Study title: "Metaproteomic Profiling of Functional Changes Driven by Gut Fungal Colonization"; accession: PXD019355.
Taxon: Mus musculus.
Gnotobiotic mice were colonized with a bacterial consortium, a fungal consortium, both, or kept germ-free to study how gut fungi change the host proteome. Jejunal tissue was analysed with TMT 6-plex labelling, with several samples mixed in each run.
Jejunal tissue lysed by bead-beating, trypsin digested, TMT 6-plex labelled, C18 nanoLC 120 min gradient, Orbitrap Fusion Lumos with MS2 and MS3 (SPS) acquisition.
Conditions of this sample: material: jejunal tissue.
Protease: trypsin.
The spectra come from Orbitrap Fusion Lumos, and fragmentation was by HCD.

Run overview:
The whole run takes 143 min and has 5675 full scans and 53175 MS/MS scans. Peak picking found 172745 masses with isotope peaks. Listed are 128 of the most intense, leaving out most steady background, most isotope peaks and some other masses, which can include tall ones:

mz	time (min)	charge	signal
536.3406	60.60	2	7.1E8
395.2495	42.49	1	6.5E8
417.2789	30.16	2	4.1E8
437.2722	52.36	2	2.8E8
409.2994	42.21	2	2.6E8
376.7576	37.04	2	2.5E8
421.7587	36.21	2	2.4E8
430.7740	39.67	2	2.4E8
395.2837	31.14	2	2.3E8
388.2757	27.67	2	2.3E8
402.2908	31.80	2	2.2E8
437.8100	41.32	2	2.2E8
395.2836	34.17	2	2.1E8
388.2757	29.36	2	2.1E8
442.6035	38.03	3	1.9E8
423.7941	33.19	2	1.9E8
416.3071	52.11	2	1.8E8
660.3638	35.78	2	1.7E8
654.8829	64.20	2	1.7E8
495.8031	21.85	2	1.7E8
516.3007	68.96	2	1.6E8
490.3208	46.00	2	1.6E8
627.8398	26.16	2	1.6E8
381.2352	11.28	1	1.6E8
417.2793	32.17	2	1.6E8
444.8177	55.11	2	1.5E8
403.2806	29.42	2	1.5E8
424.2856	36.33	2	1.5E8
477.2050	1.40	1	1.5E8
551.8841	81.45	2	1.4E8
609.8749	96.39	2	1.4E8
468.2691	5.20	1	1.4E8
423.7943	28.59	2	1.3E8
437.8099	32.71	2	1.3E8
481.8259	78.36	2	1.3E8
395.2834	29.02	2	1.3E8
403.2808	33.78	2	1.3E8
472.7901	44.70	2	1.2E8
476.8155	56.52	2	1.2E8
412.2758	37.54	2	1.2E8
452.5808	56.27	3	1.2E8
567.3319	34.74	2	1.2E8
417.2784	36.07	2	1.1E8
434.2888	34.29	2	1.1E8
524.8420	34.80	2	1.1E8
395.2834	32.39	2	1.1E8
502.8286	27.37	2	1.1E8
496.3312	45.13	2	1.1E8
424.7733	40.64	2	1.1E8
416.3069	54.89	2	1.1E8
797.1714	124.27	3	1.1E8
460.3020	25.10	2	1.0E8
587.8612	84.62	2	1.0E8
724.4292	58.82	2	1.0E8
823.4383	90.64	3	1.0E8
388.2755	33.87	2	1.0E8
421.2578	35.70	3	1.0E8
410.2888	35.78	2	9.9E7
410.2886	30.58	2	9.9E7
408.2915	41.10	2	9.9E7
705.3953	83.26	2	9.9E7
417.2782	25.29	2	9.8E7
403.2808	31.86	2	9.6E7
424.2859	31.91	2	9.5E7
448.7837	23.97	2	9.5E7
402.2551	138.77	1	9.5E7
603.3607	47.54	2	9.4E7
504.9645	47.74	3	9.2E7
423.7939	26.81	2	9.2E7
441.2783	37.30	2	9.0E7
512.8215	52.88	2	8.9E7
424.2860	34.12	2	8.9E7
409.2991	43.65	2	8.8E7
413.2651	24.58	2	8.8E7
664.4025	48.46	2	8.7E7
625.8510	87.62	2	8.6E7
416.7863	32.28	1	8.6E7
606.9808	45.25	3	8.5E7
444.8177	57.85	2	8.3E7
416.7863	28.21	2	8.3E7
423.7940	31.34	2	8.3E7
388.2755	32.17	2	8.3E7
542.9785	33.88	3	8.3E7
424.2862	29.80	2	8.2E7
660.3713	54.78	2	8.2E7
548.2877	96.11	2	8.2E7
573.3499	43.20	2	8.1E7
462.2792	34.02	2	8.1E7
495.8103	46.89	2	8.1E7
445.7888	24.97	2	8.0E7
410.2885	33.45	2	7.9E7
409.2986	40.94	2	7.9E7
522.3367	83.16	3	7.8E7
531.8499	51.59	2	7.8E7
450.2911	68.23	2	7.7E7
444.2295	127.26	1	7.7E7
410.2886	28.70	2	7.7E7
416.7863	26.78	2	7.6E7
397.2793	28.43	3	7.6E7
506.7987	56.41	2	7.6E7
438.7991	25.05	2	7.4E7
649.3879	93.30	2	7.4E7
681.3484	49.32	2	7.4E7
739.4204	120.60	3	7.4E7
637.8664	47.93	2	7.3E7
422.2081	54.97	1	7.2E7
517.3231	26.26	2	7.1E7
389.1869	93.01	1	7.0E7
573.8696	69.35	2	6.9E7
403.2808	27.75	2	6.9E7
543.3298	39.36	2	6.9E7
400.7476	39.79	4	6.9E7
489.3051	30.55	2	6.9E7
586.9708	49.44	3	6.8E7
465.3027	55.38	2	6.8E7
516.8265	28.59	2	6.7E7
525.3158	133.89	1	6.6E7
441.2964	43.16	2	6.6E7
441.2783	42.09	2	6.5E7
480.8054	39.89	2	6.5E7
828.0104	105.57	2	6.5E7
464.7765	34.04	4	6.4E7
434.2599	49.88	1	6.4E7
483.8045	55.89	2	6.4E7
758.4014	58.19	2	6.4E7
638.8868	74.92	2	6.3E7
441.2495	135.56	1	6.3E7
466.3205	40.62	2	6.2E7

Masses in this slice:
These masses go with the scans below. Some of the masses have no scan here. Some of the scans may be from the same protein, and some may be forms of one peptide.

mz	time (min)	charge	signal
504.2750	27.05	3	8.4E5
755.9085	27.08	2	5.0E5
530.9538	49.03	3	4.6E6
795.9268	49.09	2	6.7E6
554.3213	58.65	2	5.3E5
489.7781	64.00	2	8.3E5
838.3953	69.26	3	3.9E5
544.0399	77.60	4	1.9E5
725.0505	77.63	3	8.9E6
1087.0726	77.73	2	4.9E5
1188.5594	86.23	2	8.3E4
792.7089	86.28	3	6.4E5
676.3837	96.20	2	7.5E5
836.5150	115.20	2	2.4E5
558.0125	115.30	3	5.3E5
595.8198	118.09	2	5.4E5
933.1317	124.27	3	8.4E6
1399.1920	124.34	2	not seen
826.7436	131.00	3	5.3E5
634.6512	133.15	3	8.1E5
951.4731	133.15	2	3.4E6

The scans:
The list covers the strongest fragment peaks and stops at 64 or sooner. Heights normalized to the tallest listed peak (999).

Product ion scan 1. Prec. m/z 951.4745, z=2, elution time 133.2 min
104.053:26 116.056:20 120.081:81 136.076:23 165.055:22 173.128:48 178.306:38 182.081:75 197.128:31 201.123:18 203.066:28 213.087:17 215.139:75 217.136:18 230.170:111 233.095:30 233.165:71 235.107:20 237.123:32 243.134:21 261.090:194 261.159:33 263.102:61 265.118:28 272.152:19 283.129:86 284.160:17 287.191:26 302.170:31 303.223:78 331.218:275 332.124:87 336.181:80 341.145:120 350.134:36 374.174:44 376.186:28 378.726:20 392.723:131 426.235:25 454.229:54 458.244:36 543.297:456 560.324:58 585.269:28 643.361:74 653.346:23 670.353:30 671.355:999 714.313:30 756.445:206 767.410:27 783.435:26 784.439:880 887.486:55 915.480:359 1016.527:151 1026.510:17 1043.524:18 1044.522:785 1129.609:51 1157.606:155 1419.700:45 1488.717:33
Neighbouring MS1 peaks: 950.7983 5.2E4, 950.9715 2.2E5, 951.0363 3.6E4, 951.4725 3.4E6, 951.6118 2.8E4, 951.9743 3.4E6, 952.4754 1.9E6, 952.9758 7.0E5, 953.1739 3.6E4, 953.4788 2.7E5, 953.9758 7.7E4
Best hit: [TMT6plex]-TPDQIMELFDSITY
Confidence: confident
Peak annotations:
104.053: imm M
120.081: imm F
136.076: imm Y
173.128: internal SI-CO
182.081: y1
197.128: internal IT-H2O
201.123: internal SI
203.066: internal DS
213.087: internal PD
215.139: internal IT
230.170: cleaved tag
233.095: internal ME-CO
233.165: internal LF-CO
235.107: internal FD-CO
243.134: internal EL
261.090: internal ME
261.159: internal LF
263.102: internal FD
265.118: y2-H2O
283.129: y2
284.160: internal SIT-H2O
302.170: internal SIT
303.223: a1
331.218: b1
332.124: internal FDS-H2O
341.145: internal PDQ
350.134: internal FDS
374.174: internal IME
376.186: internal LFD
454.229: internal PDQI
543.297: b3
585.269: internal PDQIM
643.361: a4
653.346: b4-H2O
671.355: b4
714.313: internal PDQIME
756.445: a5
767.410: b5-NH3
784.439: b5
887.486: a6
915.480: b6
1016.527: a7
1026.510: b7-H2O
1044.522: b7
1129.609: a8
1157.606: b8
1419.700: b10
1488.717: b11-H2O

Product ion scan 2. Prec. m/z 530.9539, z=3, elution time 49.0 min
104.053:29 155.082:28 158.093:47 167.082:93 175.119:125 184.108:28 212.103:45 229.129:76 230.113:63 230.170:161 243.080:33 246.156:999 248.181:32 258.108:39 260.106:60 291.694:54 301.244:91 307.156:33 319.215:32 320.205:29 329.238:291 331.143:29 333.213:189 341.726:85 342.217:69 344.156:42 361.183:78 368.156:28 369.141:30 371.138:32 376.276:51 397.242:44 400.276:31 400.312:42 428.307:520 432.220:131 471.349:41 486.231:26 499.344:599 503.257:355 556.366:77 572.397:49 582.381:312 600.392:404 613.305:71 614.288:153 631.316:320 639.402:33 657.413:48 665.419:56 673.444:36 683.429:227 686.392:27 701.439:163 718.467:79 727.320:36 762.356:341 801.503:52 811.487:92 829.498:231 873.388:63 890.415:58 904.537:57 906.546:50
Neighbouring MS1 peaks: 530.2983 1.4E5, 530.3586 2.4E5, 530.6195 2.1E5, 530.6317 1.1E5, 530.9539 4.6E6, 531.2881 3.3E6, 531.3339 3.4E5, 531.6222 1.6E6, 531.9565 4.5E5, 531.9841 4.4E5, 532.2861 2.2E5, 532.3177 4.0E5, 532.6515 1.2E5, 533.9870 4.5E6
Best hit: [TMT6plex]-VVATTQMQAADAR
Confidence: confident
Peak annotations:
104.053: imm M
158.093: y1-NH3
175.119: y1
212.103: internal TQ-H2O
229.129: y2-NH3
230.113: internal TQ
230.170: cleaved tag
246.156: y2
258.108: internal AAD
260.106: internal QM
301.244: a1
307.156: y6-H2O^2+
329.238: b1
331.143: internal MQA
344.156: y3-NH3
361.183: y3
400.312: a2
428.307: b2
432.220: y4
471.349: a3
486.231: y5-NH3
499.344: b3
503.257: y5
572.397: a4
582.381: b4-H2O
600.392: b4
613.305: y6-H2O
614.288: y6-NH3
631.316: y6
673.444: a5
683.429: b5-H2O
701.439: b5
762.356: y7
801.503: a6
811.487: b6-H2O
829.498: b6
873.388: y8-NH3
890.415: y8

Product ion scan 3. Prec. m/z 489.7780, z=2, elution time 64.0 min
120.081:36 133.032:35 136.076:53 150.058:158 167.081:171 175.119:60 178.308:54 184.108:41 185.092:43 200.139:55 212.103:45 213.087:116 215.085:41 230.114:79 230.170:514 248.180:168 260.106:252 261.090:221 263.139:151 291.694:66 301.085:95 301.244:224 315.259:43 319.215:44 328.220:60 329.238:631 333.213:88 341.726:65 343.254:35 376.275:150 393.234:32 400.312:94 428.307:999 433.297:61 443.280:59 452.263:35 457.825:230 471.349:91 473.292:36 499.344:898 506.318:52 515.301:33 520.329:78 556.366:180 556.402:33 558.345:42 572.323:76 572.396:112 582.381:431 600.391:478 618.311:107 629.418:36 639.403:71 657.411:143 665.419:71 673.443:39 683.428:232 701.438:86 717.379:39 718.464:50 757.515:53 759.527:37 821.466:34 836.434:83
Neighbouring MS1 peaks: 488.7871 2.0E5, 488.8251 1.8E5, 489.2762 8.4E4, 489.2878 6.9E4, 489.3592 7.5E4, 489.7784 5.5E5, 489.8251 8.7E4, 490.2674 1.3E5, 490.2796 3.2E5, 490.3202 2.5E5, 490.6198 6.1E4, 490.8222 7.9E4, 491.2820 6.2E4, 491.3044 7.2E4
Against scan 2, the neutral mass is about 612.30 Da lighter. Recurring here: that scan's b1, b2, b3, b4 and b5. Shifted by that mass: that scan's y7 to 150.058 (y1 here).
Best hit: [TMT6plex]-VVATTQM
Confidence: confident
Peak annotations:
150.058: y1
212.103: internal TQ-H2O
230.114: internal TQ
230.170: cleaved tag
260.106: y2-H2O
261.090: y2-NH3
301.244: a1
329.238: b1
400.312: a2
428.307: b2
471.349: a3
499.344: b3
572.396: a4
582.381: b4-H2O
600.391: b4
673.443: a5
683.428: b5-H2O
701.438: b5

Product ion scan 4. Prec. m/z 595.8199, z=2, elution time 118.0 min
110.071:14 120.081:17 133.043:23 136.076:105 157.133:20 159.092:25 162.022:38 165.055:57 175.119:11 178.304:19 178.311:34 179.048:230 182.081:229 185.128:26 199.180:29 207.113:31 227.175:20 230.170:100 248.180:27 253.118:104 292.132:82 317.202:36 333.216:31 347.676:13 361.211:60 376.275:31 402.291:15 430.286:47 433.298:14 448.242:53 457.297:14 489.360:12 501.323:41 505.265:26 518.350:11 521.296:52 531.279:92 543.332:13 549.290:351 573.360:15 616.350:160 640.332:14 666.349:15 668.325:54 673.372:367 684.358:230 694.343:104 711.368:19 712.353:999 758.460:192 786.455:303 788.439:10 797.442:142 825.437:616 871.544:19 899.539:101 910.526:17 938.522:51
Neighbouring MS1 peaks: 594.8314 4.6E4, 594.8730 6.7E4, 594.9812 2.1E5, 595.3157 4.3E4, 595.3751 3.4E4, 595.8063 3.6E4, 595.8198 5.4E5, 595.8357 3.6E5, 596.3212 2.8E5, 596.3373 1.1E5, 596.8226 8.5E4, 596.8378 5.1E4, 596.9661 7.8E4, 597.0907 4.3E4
Best hit: [TMT6plex]-MSTYLLAY
Confidence: confident
Peak annotations:
136.076: imm Y
157.133: internal LA-CO
182.081: y1
185.128: internal LA
199.180: internal LL-CO
227.175: internal LL
230.170: cleaved tag
253.118: y2
333.216: a1
361.211: b1
448.242: b2
521.296: a3
531.279: b3-H2O
549.290: b3
684.358: a4
694.343: b4-H2O
712.353: b4
797.442: a5
825.437: b5
910.526: a6
938.522: b6

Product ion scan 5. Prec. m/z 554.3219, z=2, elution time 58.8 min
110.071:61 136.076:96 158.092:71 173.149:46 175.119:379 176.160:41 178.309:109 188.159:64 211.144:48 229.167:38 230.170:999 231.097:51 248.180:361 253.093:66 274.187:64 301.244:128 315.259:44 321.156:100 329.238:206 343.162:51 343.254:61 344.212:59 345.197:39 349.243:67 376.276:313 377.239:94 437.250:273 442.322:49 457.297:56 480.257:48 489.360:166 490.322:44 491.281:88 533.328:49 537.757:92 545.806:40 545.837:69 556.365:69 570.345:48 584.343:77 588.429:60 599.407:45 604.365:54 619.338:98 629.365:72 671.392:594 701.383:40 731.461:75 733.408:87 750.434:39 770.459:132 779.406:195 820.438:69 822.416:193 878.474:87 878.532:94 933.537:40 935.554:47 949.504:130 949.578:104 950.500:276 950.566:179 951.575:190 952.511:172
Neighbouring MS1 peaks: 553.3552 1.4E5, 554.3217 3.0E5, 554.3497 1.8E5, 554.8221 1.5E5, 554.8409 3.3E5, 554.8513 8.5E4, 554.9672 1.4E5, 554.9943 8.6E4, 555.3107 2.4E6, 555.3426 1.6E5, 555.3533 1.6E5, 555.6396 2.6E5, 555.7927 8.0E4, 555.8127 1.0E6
Best hit: [TMT6plex]-VLNDVYR
Confidence: confident
Peak annotations:
136.076: imm Y
158.092: y1-NH3
175.119: y1
230.170: cleaved tag
301.244: a1
321.156: y2-NH3
329.238: b1
343.162: internal LND
437.250: y3
442.322: b2
545.806: precursor-NH3^2+
556.365: b3
671.392: b4
770.459: b5
779.406: y6

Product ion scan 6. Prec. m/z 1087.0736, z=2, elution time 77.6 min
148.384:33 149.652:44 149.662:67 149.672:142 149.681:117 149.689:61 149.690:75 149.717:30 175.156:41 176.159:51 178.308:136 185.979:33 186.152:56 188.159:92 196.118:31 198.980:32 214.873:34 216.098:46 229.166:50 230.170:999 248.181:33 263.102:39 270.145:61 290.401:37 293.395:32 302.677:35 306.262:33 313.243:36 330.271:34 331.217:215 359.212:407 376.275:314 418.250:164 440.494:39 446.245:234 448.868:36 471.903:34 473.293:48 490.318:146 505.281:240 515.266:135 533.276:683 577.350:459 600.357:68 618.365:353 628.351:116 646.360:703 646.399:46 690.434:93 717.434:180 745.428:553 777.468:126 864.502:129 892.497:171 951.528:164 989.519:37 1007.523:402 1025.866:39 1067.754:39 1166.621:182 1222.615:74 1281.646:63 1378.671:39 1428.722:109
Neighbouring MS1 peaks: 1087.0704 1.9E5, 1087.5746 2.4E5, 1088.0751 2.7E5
Best hit: [TMT6plex]-ESSLVFDSQSSSISNK[TMT6plex]
Confidence: confident
Peak annotations:
216.098: internal SQ
230.170: cleaved tag
263.102: internal FD
331.217: a1
359.212: b1
376.275: y1
418.250: a2
446.245: b2
473.293: y2-NH3
490.318: y2
505.281: a3
515.266: b3-H2O
533.276: b3
577.350: y3
618.365: a4
628.351: b4-H2O
646.360: b4
690.434: y4
717.434: a5
745.428: b5
777.468: y5
864.502: y6
892.497: b6
951.528: y7
989.519: b7-H2O
1007.523: b7
1166.621: y9
1222.615: b9
1281.646: y10
1378.671: b11-H2O
1428.722: y11

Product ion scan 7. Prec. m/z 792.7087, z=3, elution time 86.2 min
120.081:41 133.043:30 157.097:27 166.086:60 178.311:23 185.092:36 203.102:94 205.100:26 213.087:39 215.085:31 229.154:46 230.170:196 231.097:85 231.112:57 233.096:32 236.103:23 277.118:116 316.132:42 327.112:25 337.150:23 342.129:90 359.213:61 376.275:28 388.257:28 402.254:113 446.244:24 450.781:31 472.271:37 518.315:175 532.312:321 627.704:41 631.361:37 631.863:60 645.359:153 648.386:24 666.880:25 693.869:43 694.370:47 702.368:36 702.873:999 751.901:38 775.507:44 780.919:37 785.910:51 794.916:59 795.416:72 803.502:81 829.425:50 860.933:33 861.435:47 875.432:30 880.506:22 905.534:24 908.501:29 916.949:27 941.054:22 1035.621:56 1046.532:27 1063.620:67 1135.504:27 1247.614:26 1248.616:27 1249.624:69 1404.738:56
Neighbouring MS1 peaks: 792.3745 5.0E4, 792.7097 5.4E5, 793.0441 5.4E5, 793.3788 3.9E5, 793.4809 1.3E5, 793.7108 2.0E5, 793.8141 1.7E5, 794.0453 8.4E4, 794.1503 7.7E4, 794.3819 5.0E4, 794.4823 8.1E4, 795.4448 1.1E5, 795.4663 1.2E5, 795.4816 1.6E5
Best hit: [TMT6plex]-ESK[TMT6plex]PYPEDPSC[Carbamidomethyl]TMTEF
Confidence: confident
Peak annotations:
120.081: imm F
133.043: imm C(cam)
157.097: internal PS-CO
166.086: y1
185.092: internal PS
203.102: internal TE-CO
205.100: internal TM-CO
213.087: internal DP
215.085: internal TM-H2O
230.170: cleaved tag
231.097: internal TE
233.096: internal TM
277.118: y2-H2O
342.129: internal PED
359.213: b1
402.254: b3^2+
446.244: b2
450.781: b4^2+
532.312: b5^2+
645.359: b7^2+
693.869: b8-H2O^2+
694.370: b8-H2O^2+ M+1
702.873: b8^2+
775.507: a3
785.910: b10-H2O^2+
794.916: b10^2+
795.416: b10^2+ M+1
803.502: b3
916.949: b12-NH3^2+
1035.621: a5
1063.620: b5
1404.738: b8

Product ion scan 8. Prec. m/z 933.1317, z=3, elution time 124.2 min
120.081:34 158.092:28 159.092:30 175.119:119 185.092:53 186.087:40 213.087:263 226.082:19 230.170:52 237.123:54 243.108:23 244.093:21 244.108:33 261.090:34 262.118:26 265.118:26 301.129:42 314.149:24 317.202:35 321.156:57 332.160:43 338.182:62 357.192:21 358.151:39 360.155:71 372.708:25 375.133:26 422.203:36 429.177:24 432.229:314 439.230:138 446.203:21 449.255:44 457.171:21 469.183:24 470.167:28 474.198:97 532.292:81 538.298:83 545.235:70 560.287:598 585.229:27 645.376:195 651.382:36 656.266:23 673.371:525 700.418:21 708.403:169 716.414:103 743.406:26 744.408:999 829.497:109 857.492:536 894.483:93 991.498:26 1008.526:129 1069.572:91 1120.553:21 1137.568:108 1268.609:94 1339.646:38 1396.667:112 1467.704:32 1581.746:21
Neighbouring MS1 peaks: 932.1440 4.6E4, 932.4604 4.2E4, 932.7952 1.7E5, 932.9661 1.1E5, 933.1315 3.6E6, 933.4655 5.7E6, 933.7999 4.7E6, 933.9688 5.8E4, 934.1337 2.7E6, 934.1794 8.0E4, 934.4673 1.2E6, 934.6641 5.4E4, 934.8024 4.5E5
Best hit: [TMT6plex]-SDQIALPDFNAGAMENWGLVTYR
Confidence: confident
Peak annotations:
120.081: imm F
158.092: y1-NH3
159.092: imm W
175.119: y1
185.092: internal PD-CO
186.087: internal NA
213.087: internal PD
230.170: cleaved tag
237.123: internal TY-CO
243.108: internal NAG
244.093: internal DQ
244.108: internal WG
261.090: internal ME
262.118: internal FN
265.118: internal TY
301.129: internal NW
314.149: internal NAGA
317.202: b1
321.156: y2-NH3
338.182: y2
357.192: internal WGL
358.151: internal NWG
360.155: internal PDF
375.133: internal MEN
422.203: y3-NH3
432.229: b2
439.230: y3
474.198: internal PDFN
532.292: a3
538.298: y4
545.235: internal PDFNA
560.287: b3
645.376: a4
651.382: y5
673.371: b4
708.403: y6
716.414: a5
744.408: b5
829.497: a6
857.492: b6
894.483: y7
991.498: y8-NH3
1008.526: y8
1069.572: b8
1137.568: y9
1268.609: y10
1339.646: y11
1396.667: y12
1467.704: y13
1581.746: y14

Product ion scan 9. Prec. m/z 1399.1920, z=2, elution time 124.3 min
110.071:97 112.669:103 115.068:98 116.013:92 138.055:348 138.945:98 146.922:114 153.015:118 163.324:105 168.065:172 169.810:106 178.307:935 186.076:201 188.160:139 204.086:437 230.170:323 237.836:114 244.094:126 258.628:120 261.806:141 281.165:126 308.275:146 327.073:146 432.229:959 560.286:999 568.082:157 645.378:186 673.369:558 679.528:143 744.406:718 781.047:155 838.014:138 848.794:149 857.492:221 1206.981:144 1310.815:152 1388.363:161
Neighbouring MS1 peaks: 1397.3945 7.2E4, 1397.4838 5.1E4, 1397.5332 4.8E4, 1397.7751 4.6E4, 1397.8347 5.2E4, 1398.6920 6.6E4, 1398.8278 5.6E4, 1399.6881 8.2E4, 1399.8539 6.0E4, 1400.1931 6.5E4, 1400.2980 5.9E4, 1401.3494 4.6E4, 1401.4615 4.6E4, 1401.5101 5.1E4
Same neutral mass as scan 8, at another charge and at about the same time. Recurring here: that scan's b2, b3, b4, b5 and b6.
Best hit: [TMT6plex]-SDQIALPDFNAGAMENWGLVTYR
Confidence: tentative
Peak annotations:
230.170: cleaved tag
432.229: b2
560.286: b3
645.378: a4
673.369: b4
744.406: b5
857.492: b6

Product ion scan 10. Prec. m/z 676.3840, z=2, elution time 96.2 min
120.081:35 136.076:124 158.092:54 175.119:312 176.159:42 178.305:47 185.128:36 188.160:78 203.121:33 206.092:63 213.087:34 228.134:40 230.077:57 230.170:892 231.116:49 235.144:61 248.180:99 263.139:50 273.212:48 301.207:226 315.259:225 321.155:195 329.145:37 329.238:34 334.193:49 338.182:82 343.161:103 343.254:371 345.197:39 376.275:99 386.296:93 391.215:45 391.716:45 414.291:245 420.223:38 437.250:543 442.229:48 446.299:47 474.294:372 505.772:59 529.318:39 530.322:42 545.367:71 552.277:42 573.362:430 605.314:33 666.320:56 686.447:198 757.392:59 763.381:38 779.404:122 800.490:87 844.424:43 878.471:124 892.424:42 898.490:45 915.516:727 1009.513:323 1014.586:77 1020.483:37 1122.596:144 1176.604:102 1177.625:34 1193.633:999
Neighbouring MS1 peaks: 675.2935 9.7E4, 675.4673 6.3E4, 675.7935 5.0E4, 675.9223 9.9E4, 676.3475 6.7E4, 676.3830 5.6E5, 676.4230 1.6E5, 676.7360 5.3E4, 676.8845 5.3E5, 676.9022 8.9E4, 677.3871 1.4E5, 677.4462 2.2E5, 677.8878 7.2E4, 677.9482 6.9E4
Against scan 5, the neutral mass is about 244.12 Da heavier. Recurring here: that scan's y1, y3 and y6. Moved by the same mass: that scan's b1 to 573.362 (b3 here), b2 to 686.447 (b4 here), b3 to 800.490 (b5 here), b4 to 915.516 (b6 here), b5 to 1014.586 (b7 here).
Best hit: [TMT6plex]-LMVLNDVYR
Confidence: confident
Peak annotations:
136.076: imm Y
158.092: y1-NH3
175.119: y1
203.121: internal MV-CO
228.134: internal LN
230.077: internal ND
230.170: cleaved tag
231.116: internal MV
235.144: internal VY-CO
263.139: internal VY
315.259: a1
321.155: y2-NH3
329.145: internal NDV
338.182: y2
343.161: internal LND
343.254: b1
420.223: y3-NH3
437.250: y3
442.229: internal VLND
446.299: a2
474.294: b2
545.367: a3
552.277: y4
573.362: b3
666.320: y5
686.447: b4
779.404: y6
800.490: b5
878.471: y7
898.490: b6-NH3
915.516: b6
1009.513: y8
1014.586: b7

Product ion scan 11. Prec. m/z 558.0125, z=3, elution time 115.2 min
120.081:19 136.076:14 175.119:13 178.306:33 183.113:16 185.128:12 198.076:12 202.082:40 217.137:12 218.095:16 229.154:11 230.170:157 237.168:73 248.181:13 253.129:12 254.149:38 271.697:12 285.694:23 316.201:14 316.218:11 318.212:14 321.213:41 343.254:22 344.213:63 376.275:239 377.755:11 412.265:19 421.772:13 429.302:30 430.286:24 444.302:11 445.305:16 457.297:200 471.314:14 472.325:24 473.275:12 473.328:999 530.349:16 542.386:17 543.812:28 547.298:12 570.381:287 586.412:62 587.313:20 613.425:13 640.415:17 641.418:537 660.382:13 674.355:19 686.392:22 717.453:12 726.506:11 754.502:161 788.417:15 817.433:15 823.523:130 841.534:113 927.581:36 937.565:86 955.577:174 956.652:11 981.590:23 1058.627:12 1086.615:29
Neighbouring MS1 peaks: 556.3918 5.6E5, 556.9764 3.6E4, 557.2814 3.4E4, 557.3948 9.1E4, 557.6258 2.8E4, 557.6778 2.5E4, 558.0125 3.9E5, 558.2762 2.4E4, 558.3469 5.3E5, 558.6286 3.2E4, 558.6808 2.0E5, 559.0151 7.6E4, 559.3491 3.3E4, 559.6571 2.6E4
Best hit: [TMT6plex]-NLIALSNMLPK[TMT6plex]
Confidence: confident
Peak annotations:
185.128: internal IA
202.082: internal SN
230.170: cleaved tag
237.168: y2^2+
316.218: a1
344.213: b1
376.275: y1
429.302: a2
457.297: b2
473.328: y2
542.386: a3
570.381: b3
586.412: y3
613.425: a4
641.418: b4
717.453: y4
726.506: a5
754.502: b5
823.523: b6-H2O
841.534: b6
927.581: a7
937.565: b7-H2O
955.577: b7
1058.627: a8
1086.615: b8

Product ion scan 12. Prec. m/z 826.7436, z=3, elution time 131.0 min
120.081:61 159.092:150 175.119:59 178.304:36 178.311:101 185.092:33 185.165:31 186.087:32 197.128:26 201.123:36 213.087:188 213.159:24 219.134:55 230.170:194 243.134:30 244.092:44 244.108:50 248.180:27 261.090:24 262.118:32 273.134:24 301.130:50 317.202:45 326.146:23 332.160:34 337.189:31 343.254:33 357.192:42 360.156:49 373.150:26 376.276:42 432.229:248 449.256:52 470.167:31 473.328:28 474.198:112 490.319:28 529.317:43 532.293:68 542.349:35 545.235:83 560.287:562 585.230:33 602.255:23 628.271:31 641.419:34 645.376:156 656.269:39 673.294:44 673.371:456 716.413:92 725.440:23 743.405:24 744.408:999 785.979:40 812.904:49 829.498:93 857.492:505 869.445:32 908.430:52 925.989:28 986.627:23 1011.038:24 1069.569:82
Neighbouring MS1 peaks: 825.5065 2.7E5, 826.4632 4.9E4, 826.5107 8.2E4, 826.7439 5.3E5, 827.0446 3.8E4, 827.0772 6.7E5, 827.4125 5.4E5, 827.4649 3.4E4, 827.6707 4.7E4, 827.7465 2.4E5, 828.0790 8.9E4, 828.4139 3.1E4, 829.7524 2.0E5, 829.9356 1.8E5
Relative to scan 8, the neutral mass is about 319.16 Da lighter. Recurring here: that scan's b1, b2, b3, b4, b5, b6 and b8. Shifted by that mass: that scan's y4 to 219.134 (y2 here).
Best hit: [TMT6plex]-SDQIALPDFNAGAMENWGLVT
Confidence: fairly confident
Peak annotations:
120.081: imm F
159.092: imm W
185.092: internal PD-CO
185.165: internal LV-CO
186.087: internal NA
201.123: y2-H2O
213.087: internal PD
213.159: internal LV
219.134: y2
230.170: cleaved tag
244.092: internal DQ
244.108: internal WG
261.090: internal ME
262.118: internal FN
273.134: internal NW-CO
301.130: internal NW
317.202: b1
357.192: internal WGL
360.156: internal PDF
432.229: b2
474.198: internal PDFN
532.293: a3
545.235: internal PDFNA
560.287: b3
602.255: internal PDFNAG
645.376: a4
673.371: b4
716.413: a5
744.408: b5
829.498: a6
857.492: b6
1069.569: b8

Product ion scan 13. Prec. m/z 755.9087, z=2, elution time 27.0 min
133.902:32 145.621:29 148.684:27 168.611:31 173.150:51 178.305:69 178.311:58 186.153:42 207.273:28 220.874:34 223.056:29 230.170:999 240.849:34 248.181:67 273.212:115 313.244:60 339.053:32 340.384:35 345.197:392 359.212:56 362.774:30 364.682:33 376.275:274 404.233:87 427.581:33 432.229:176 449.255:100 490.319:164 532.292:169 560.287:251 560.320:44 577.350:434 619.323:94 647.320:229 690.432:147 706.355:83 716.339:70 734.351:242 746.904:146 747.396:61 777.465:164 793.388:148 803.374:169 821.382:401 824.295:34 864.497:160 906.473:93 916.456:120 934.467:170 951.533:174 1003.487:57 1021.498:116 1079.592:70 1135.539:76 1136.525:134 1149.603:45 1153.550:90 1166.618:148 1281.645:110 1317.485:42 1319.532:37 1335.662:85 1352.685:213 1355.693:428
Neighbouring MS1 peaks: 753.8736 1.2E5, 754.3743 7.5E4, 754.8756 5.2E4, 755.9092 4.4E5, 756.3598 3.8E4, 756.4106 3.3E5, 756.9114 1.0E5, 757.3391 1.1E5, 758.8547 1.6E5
Compared with scan 6, this peptide measures about 662.33 Da lighter. Recurring here: that scan's y1, y2, y3, y4, y5, y6, y7 and y9. Moved by the same mass: that scan's b7 to 345.197 (b1 here), b9 to 560.287 (b3 here).
Best hit: [TMT6plex]-DSQSSSISNK[TMT6plex]
Confidence: confident
Peak annotations:
230.170: cleaved tag
345.197: b1
376.275: y1
404.233: a2
432.229: b2
490.319: y2
532.292: a3
560.287: b3
560.320: y3-NH3
577.350: y3
619.323: a4
647.320: b4
690.432: y4
706.355: a5
716.339: b5-H2O
734.351: b5
746.904: precursor-H2O^2+
747.396: precursor-NH3^2+
777.465: y5
793.388: a6
803.374: b6-H2O
821.382: b6
864.497: y6
906.473: a7
916.456: b7-H2O
934.467: b7
951.533: y7
1003.487: b8-H2O
1021.498: b8
1079.592: y8
1135.539: b9
1149.603: y9-NH3
1166.618: y9

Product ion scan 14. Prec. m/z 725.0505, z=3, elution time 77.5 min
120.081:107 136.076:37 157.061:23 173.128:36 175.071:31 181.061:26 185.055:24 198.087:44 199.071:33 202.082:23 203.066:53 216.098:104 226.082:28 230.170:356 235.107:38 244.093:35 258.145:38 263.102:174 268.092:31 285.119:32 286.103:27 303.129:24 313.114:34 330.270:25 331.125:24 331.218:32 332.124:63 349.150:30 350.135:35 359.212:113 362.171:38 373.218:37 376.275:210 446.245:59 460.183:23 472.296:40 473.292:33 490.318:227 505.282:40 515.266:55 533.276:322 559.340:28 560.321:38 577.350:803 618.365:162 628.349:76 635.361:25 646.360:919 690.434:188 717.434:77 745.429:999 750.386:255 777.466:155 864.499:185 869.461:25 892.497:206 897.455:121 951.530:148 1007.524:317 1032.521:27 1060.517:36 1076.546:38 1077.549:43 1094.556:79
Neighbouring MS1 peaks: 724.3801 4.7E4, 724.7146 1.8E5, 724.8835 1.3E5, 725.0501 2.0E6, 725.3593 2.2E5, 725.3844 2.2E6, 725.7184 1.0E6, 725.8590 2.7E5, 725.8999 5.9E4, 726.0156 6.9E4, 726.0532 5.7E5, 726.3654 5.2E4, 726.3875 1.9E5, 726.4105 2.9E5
Same neutral mass as scan 6, in a different charge state and at about the same time. The peaks in common include scan 6's b7, y1, y2, y3, y4, y5, y6 and y7.
Best hit: [TMT6plex]-ESSLVFDSQSSSISNK[TMT6plex]
Confidence: confident
Peak annotations:
120.081: imm F
157.061: internal SS-H2O
175.071: internal SS
185.055: internal DS-H2O
198.087: internal SQ-H2O
202.082: internal SN
203.066: internal DS
216.098: internal SQ
230.170: cleaved tag
235.107: internal FD-CO
263.102: internal FD
285.119: internal SQS-H2O
303.129: internal SQS
313.114: internal DSQ-H2O
331.125: internal DSQ
331.218: a1
332.124: internal FDS-H2O
350.135: internal FDS
359.212: b1
362.171: internal VFD
376.275: y1
446.245: b2
473.292: y2-NH3
490.318: y2
505.282: a3
515.266: b3-H2O
533.276: b3
559.340: y3-H2O
560.321: y3-NH3
577.350: y3
618.365: a4
628.349: b4-H2O
646.360: b4
690.434: y4
717.434: a5
745.429: b5
777.466: y5
864.499: y6
892.497: b6
951.530: y7
1007.524: b7
1076.546: b8-H2O
1077.549: b8-H2O M+1
1094.556: b8

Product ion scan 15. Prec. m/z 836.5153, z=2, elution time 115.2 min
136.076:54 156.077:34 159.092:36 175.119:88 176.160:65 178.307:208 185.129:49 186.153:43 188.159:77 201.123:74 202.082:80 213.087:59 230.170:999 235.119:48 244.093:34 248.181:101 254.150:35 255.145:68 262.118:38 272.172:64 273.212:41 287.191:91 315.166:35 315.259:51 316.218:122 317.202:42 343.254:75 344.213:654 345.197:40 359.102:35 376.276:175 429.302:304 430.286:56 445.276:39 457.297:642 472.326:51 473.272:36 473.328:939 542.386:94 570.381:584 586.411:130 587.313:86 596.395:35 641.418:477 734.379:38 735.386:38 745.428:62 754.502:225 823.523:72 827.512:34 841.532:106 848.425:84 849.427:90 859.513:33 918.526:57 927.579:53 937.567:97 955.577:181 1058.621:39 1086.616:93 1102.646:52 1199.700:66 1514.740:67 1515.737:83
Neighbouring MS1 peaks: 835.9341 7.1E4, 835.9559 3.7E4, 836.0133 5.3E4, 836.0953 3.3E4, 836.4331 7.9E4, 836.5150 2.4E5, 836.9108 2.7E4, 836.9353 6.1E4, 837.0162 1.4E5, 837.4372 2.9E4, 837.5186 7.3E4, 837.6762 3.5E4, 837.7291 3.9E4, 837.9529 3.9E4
Same neutral mass as scan 11, in a different charge state and at about the same time. Shared peaks include scan 11's b4, b5, b6, b7, b8, y1, y2 and y3.
Best hit: [TMT6plex]-NLIALSNMLPK[TMT6plex]
Confidence: confident
Peak annotations:
185.129: internal IA
201.123: internal LS
202.082: internal SN
230.170: cleaved tag
315.166: internal LSN
316.218: a1
344.213: b1
376.276: y1
429.302: a2
457.297: b2
473.328: y2
542.386: a3
570.381: b3
586.411: y3
641.418: b4
754.502: b5
823.523: b6-H2O
827.512: precursor-H2O^2+
841.532: b6
918.526: y6
927.579: a7
937.567: b7-H2O
955.577: b7
1058.621: a8
1086.616: b8
1102.646: y8
1199.700: b9

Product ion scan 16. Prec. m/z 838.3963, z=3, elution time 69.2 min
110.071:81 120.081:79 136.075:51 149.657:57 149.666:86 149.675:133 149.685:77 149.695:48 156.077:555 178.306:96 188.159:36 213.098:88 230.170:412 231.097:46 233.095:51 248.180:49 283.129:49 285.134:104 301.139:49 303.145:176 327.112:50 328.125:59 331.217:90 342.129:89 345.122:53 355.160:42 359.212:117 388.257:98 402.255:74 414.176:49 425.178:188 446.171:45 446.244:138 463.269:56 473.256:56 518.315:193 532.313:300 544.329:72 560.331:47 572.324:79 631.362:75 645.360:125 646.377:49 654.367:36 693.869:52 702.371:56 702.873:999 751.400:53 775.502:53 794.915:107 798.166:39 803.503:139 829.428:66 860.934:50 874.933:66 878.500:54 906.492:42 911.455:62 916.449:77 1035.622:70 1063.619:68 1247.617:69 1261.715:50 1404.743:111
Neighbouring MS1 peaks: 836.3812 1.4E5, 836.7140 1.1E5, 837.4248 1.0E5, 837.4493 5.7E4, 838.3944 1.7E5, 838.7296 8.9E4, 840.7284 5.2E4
Against scan 7, the neutral mass is about 137.06 Da heavier. Recurring here: that scan's b3, b3^2+, b5, b5^2+, b7^2+, b8, b8^2+ and b10^2+. Moved by the same mass: scan 7's y1 to 303.145 (y2 here).
Best hit: [TMT6plex]-ESK[TMT6plex]PYPEDPSC[Carbamidomethyl]TMTEFH
Confidence: confident
Peak annotations:
110.071: imm H
120.081: imm F
136.075: imm Y
156.077: y1
230.170: cleaved tag
231.097: internal TE
233.095: internal TM
285.134: y2-H2O
303.145: y2
327.112: internal PSC[Carbamidomethyl]-H2O
331.217: a1
342.129: internal PED
345.122: internal PSC[Carbamidomethyl]
359.212: b1
402.255: b3^2+
414.176: y3-H2O
446.171: internal PSC[Carbamidomethyl]T
446.244: b2
532.313: b5^2+
572.324: b6-NH3^2+
645.360: b7^2+
693.869: b8-H2O^2+
702.873: b8^2+
751.400: b9^2+
775.502: a3
794.915: b10^2+
803.503: b3
874.933: b11^2+
916.449: b12-H2O^2+
1035.622: a5
1063.619: b5
1404.743: b8

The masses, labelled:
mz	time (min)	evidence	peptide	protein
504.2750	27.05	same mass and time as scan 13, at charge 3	[TMT6plex]-DSQSSSISNK[TMT6plex]	Anpep
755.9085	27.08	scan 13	[TMT6plex]-DSQSSSISNK[TMT6plex]	Anpep
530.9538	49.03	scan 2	[TMT6plex]-VVATTQMQAADAR	Anpep
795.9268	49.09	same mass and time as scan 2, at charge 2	[TMT6plex]-VVATTQMQAADAR	Anpep
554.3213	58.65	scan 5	[TMT6plex]-VLNDVYR	Anpep
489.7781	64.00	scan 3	[TMT6plex]-VVATTQM	Anpep
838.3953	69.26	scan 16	[TMT6plex]-ESK[TMT6plex]PYPEDPSC[Carbamidomethyl]TMTEFH	Anpep
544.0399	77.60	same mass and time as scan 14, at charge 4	[TMT6plex]-ESSLVFDSQSSSISNK[TMT6plex]	Anpep
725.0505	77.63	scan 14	[TMT6plex]-ESSLVFDSQSSSISNK[TMT6plex]	Anpep
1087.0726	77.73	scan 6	[TMT6plex]-ESSLVFDSQSSSISNK[TMT6plex]	Anpep
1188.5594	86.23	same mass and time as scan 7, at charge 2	[TMT6plex]-ESK[TMT6plex]PYPEDPSC[Carbamidomethyl]TMTEF	Anpep
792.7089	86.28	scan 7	[TMT6plex]-ESK[TMT6plex]PYPEDPSC[Carbamidomethyl]TMTEF	Anpep
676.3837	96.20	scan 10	[TMT6plex]-LMVLNDVYR	Anpep
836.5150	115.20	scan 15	[TMT6plex]-NLIALSNMLPK[TMT6plex]	Anpep
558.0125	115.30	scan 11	[TMT6plex]-NLIALSNMLPK[TMT6plex]	Anpep
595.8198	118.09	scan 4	[TMT6plex]-MSTYLLAY	Anpep
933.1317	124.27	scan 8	[TMT6plex]-SDQIALPDFNAGAMENWGLVTYR	Anpep
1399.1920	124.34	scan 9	[TMT6plex]-SDQIALPDFNAGAMENWGLVTYR (uncertain)	Anpep, if the peptide is right
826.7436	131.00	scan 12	[TMT6plex]-SDQIALPDFNAGAMENWGLVT	Anpep
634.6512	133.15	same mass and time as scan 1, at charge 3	[TMT6plex]-TPDQIMELFDSITY	Anpep
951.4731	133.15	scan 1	[TMT6plex]-TPDQIMELFDSITY	Anpep

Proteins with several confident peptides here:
- Scans 1, 2, 3, 4, 5, 6, 7, 8, 10, 11, 12, 13, 14, 15 and 16: 13 peptides of Aminopeptidase N (Anpep, P97449). These scans cover residues 206-218, 242-269, 274-281, 340-378, 433-441 and 463-476 of its 966 residues. Scan 9 may belong here too.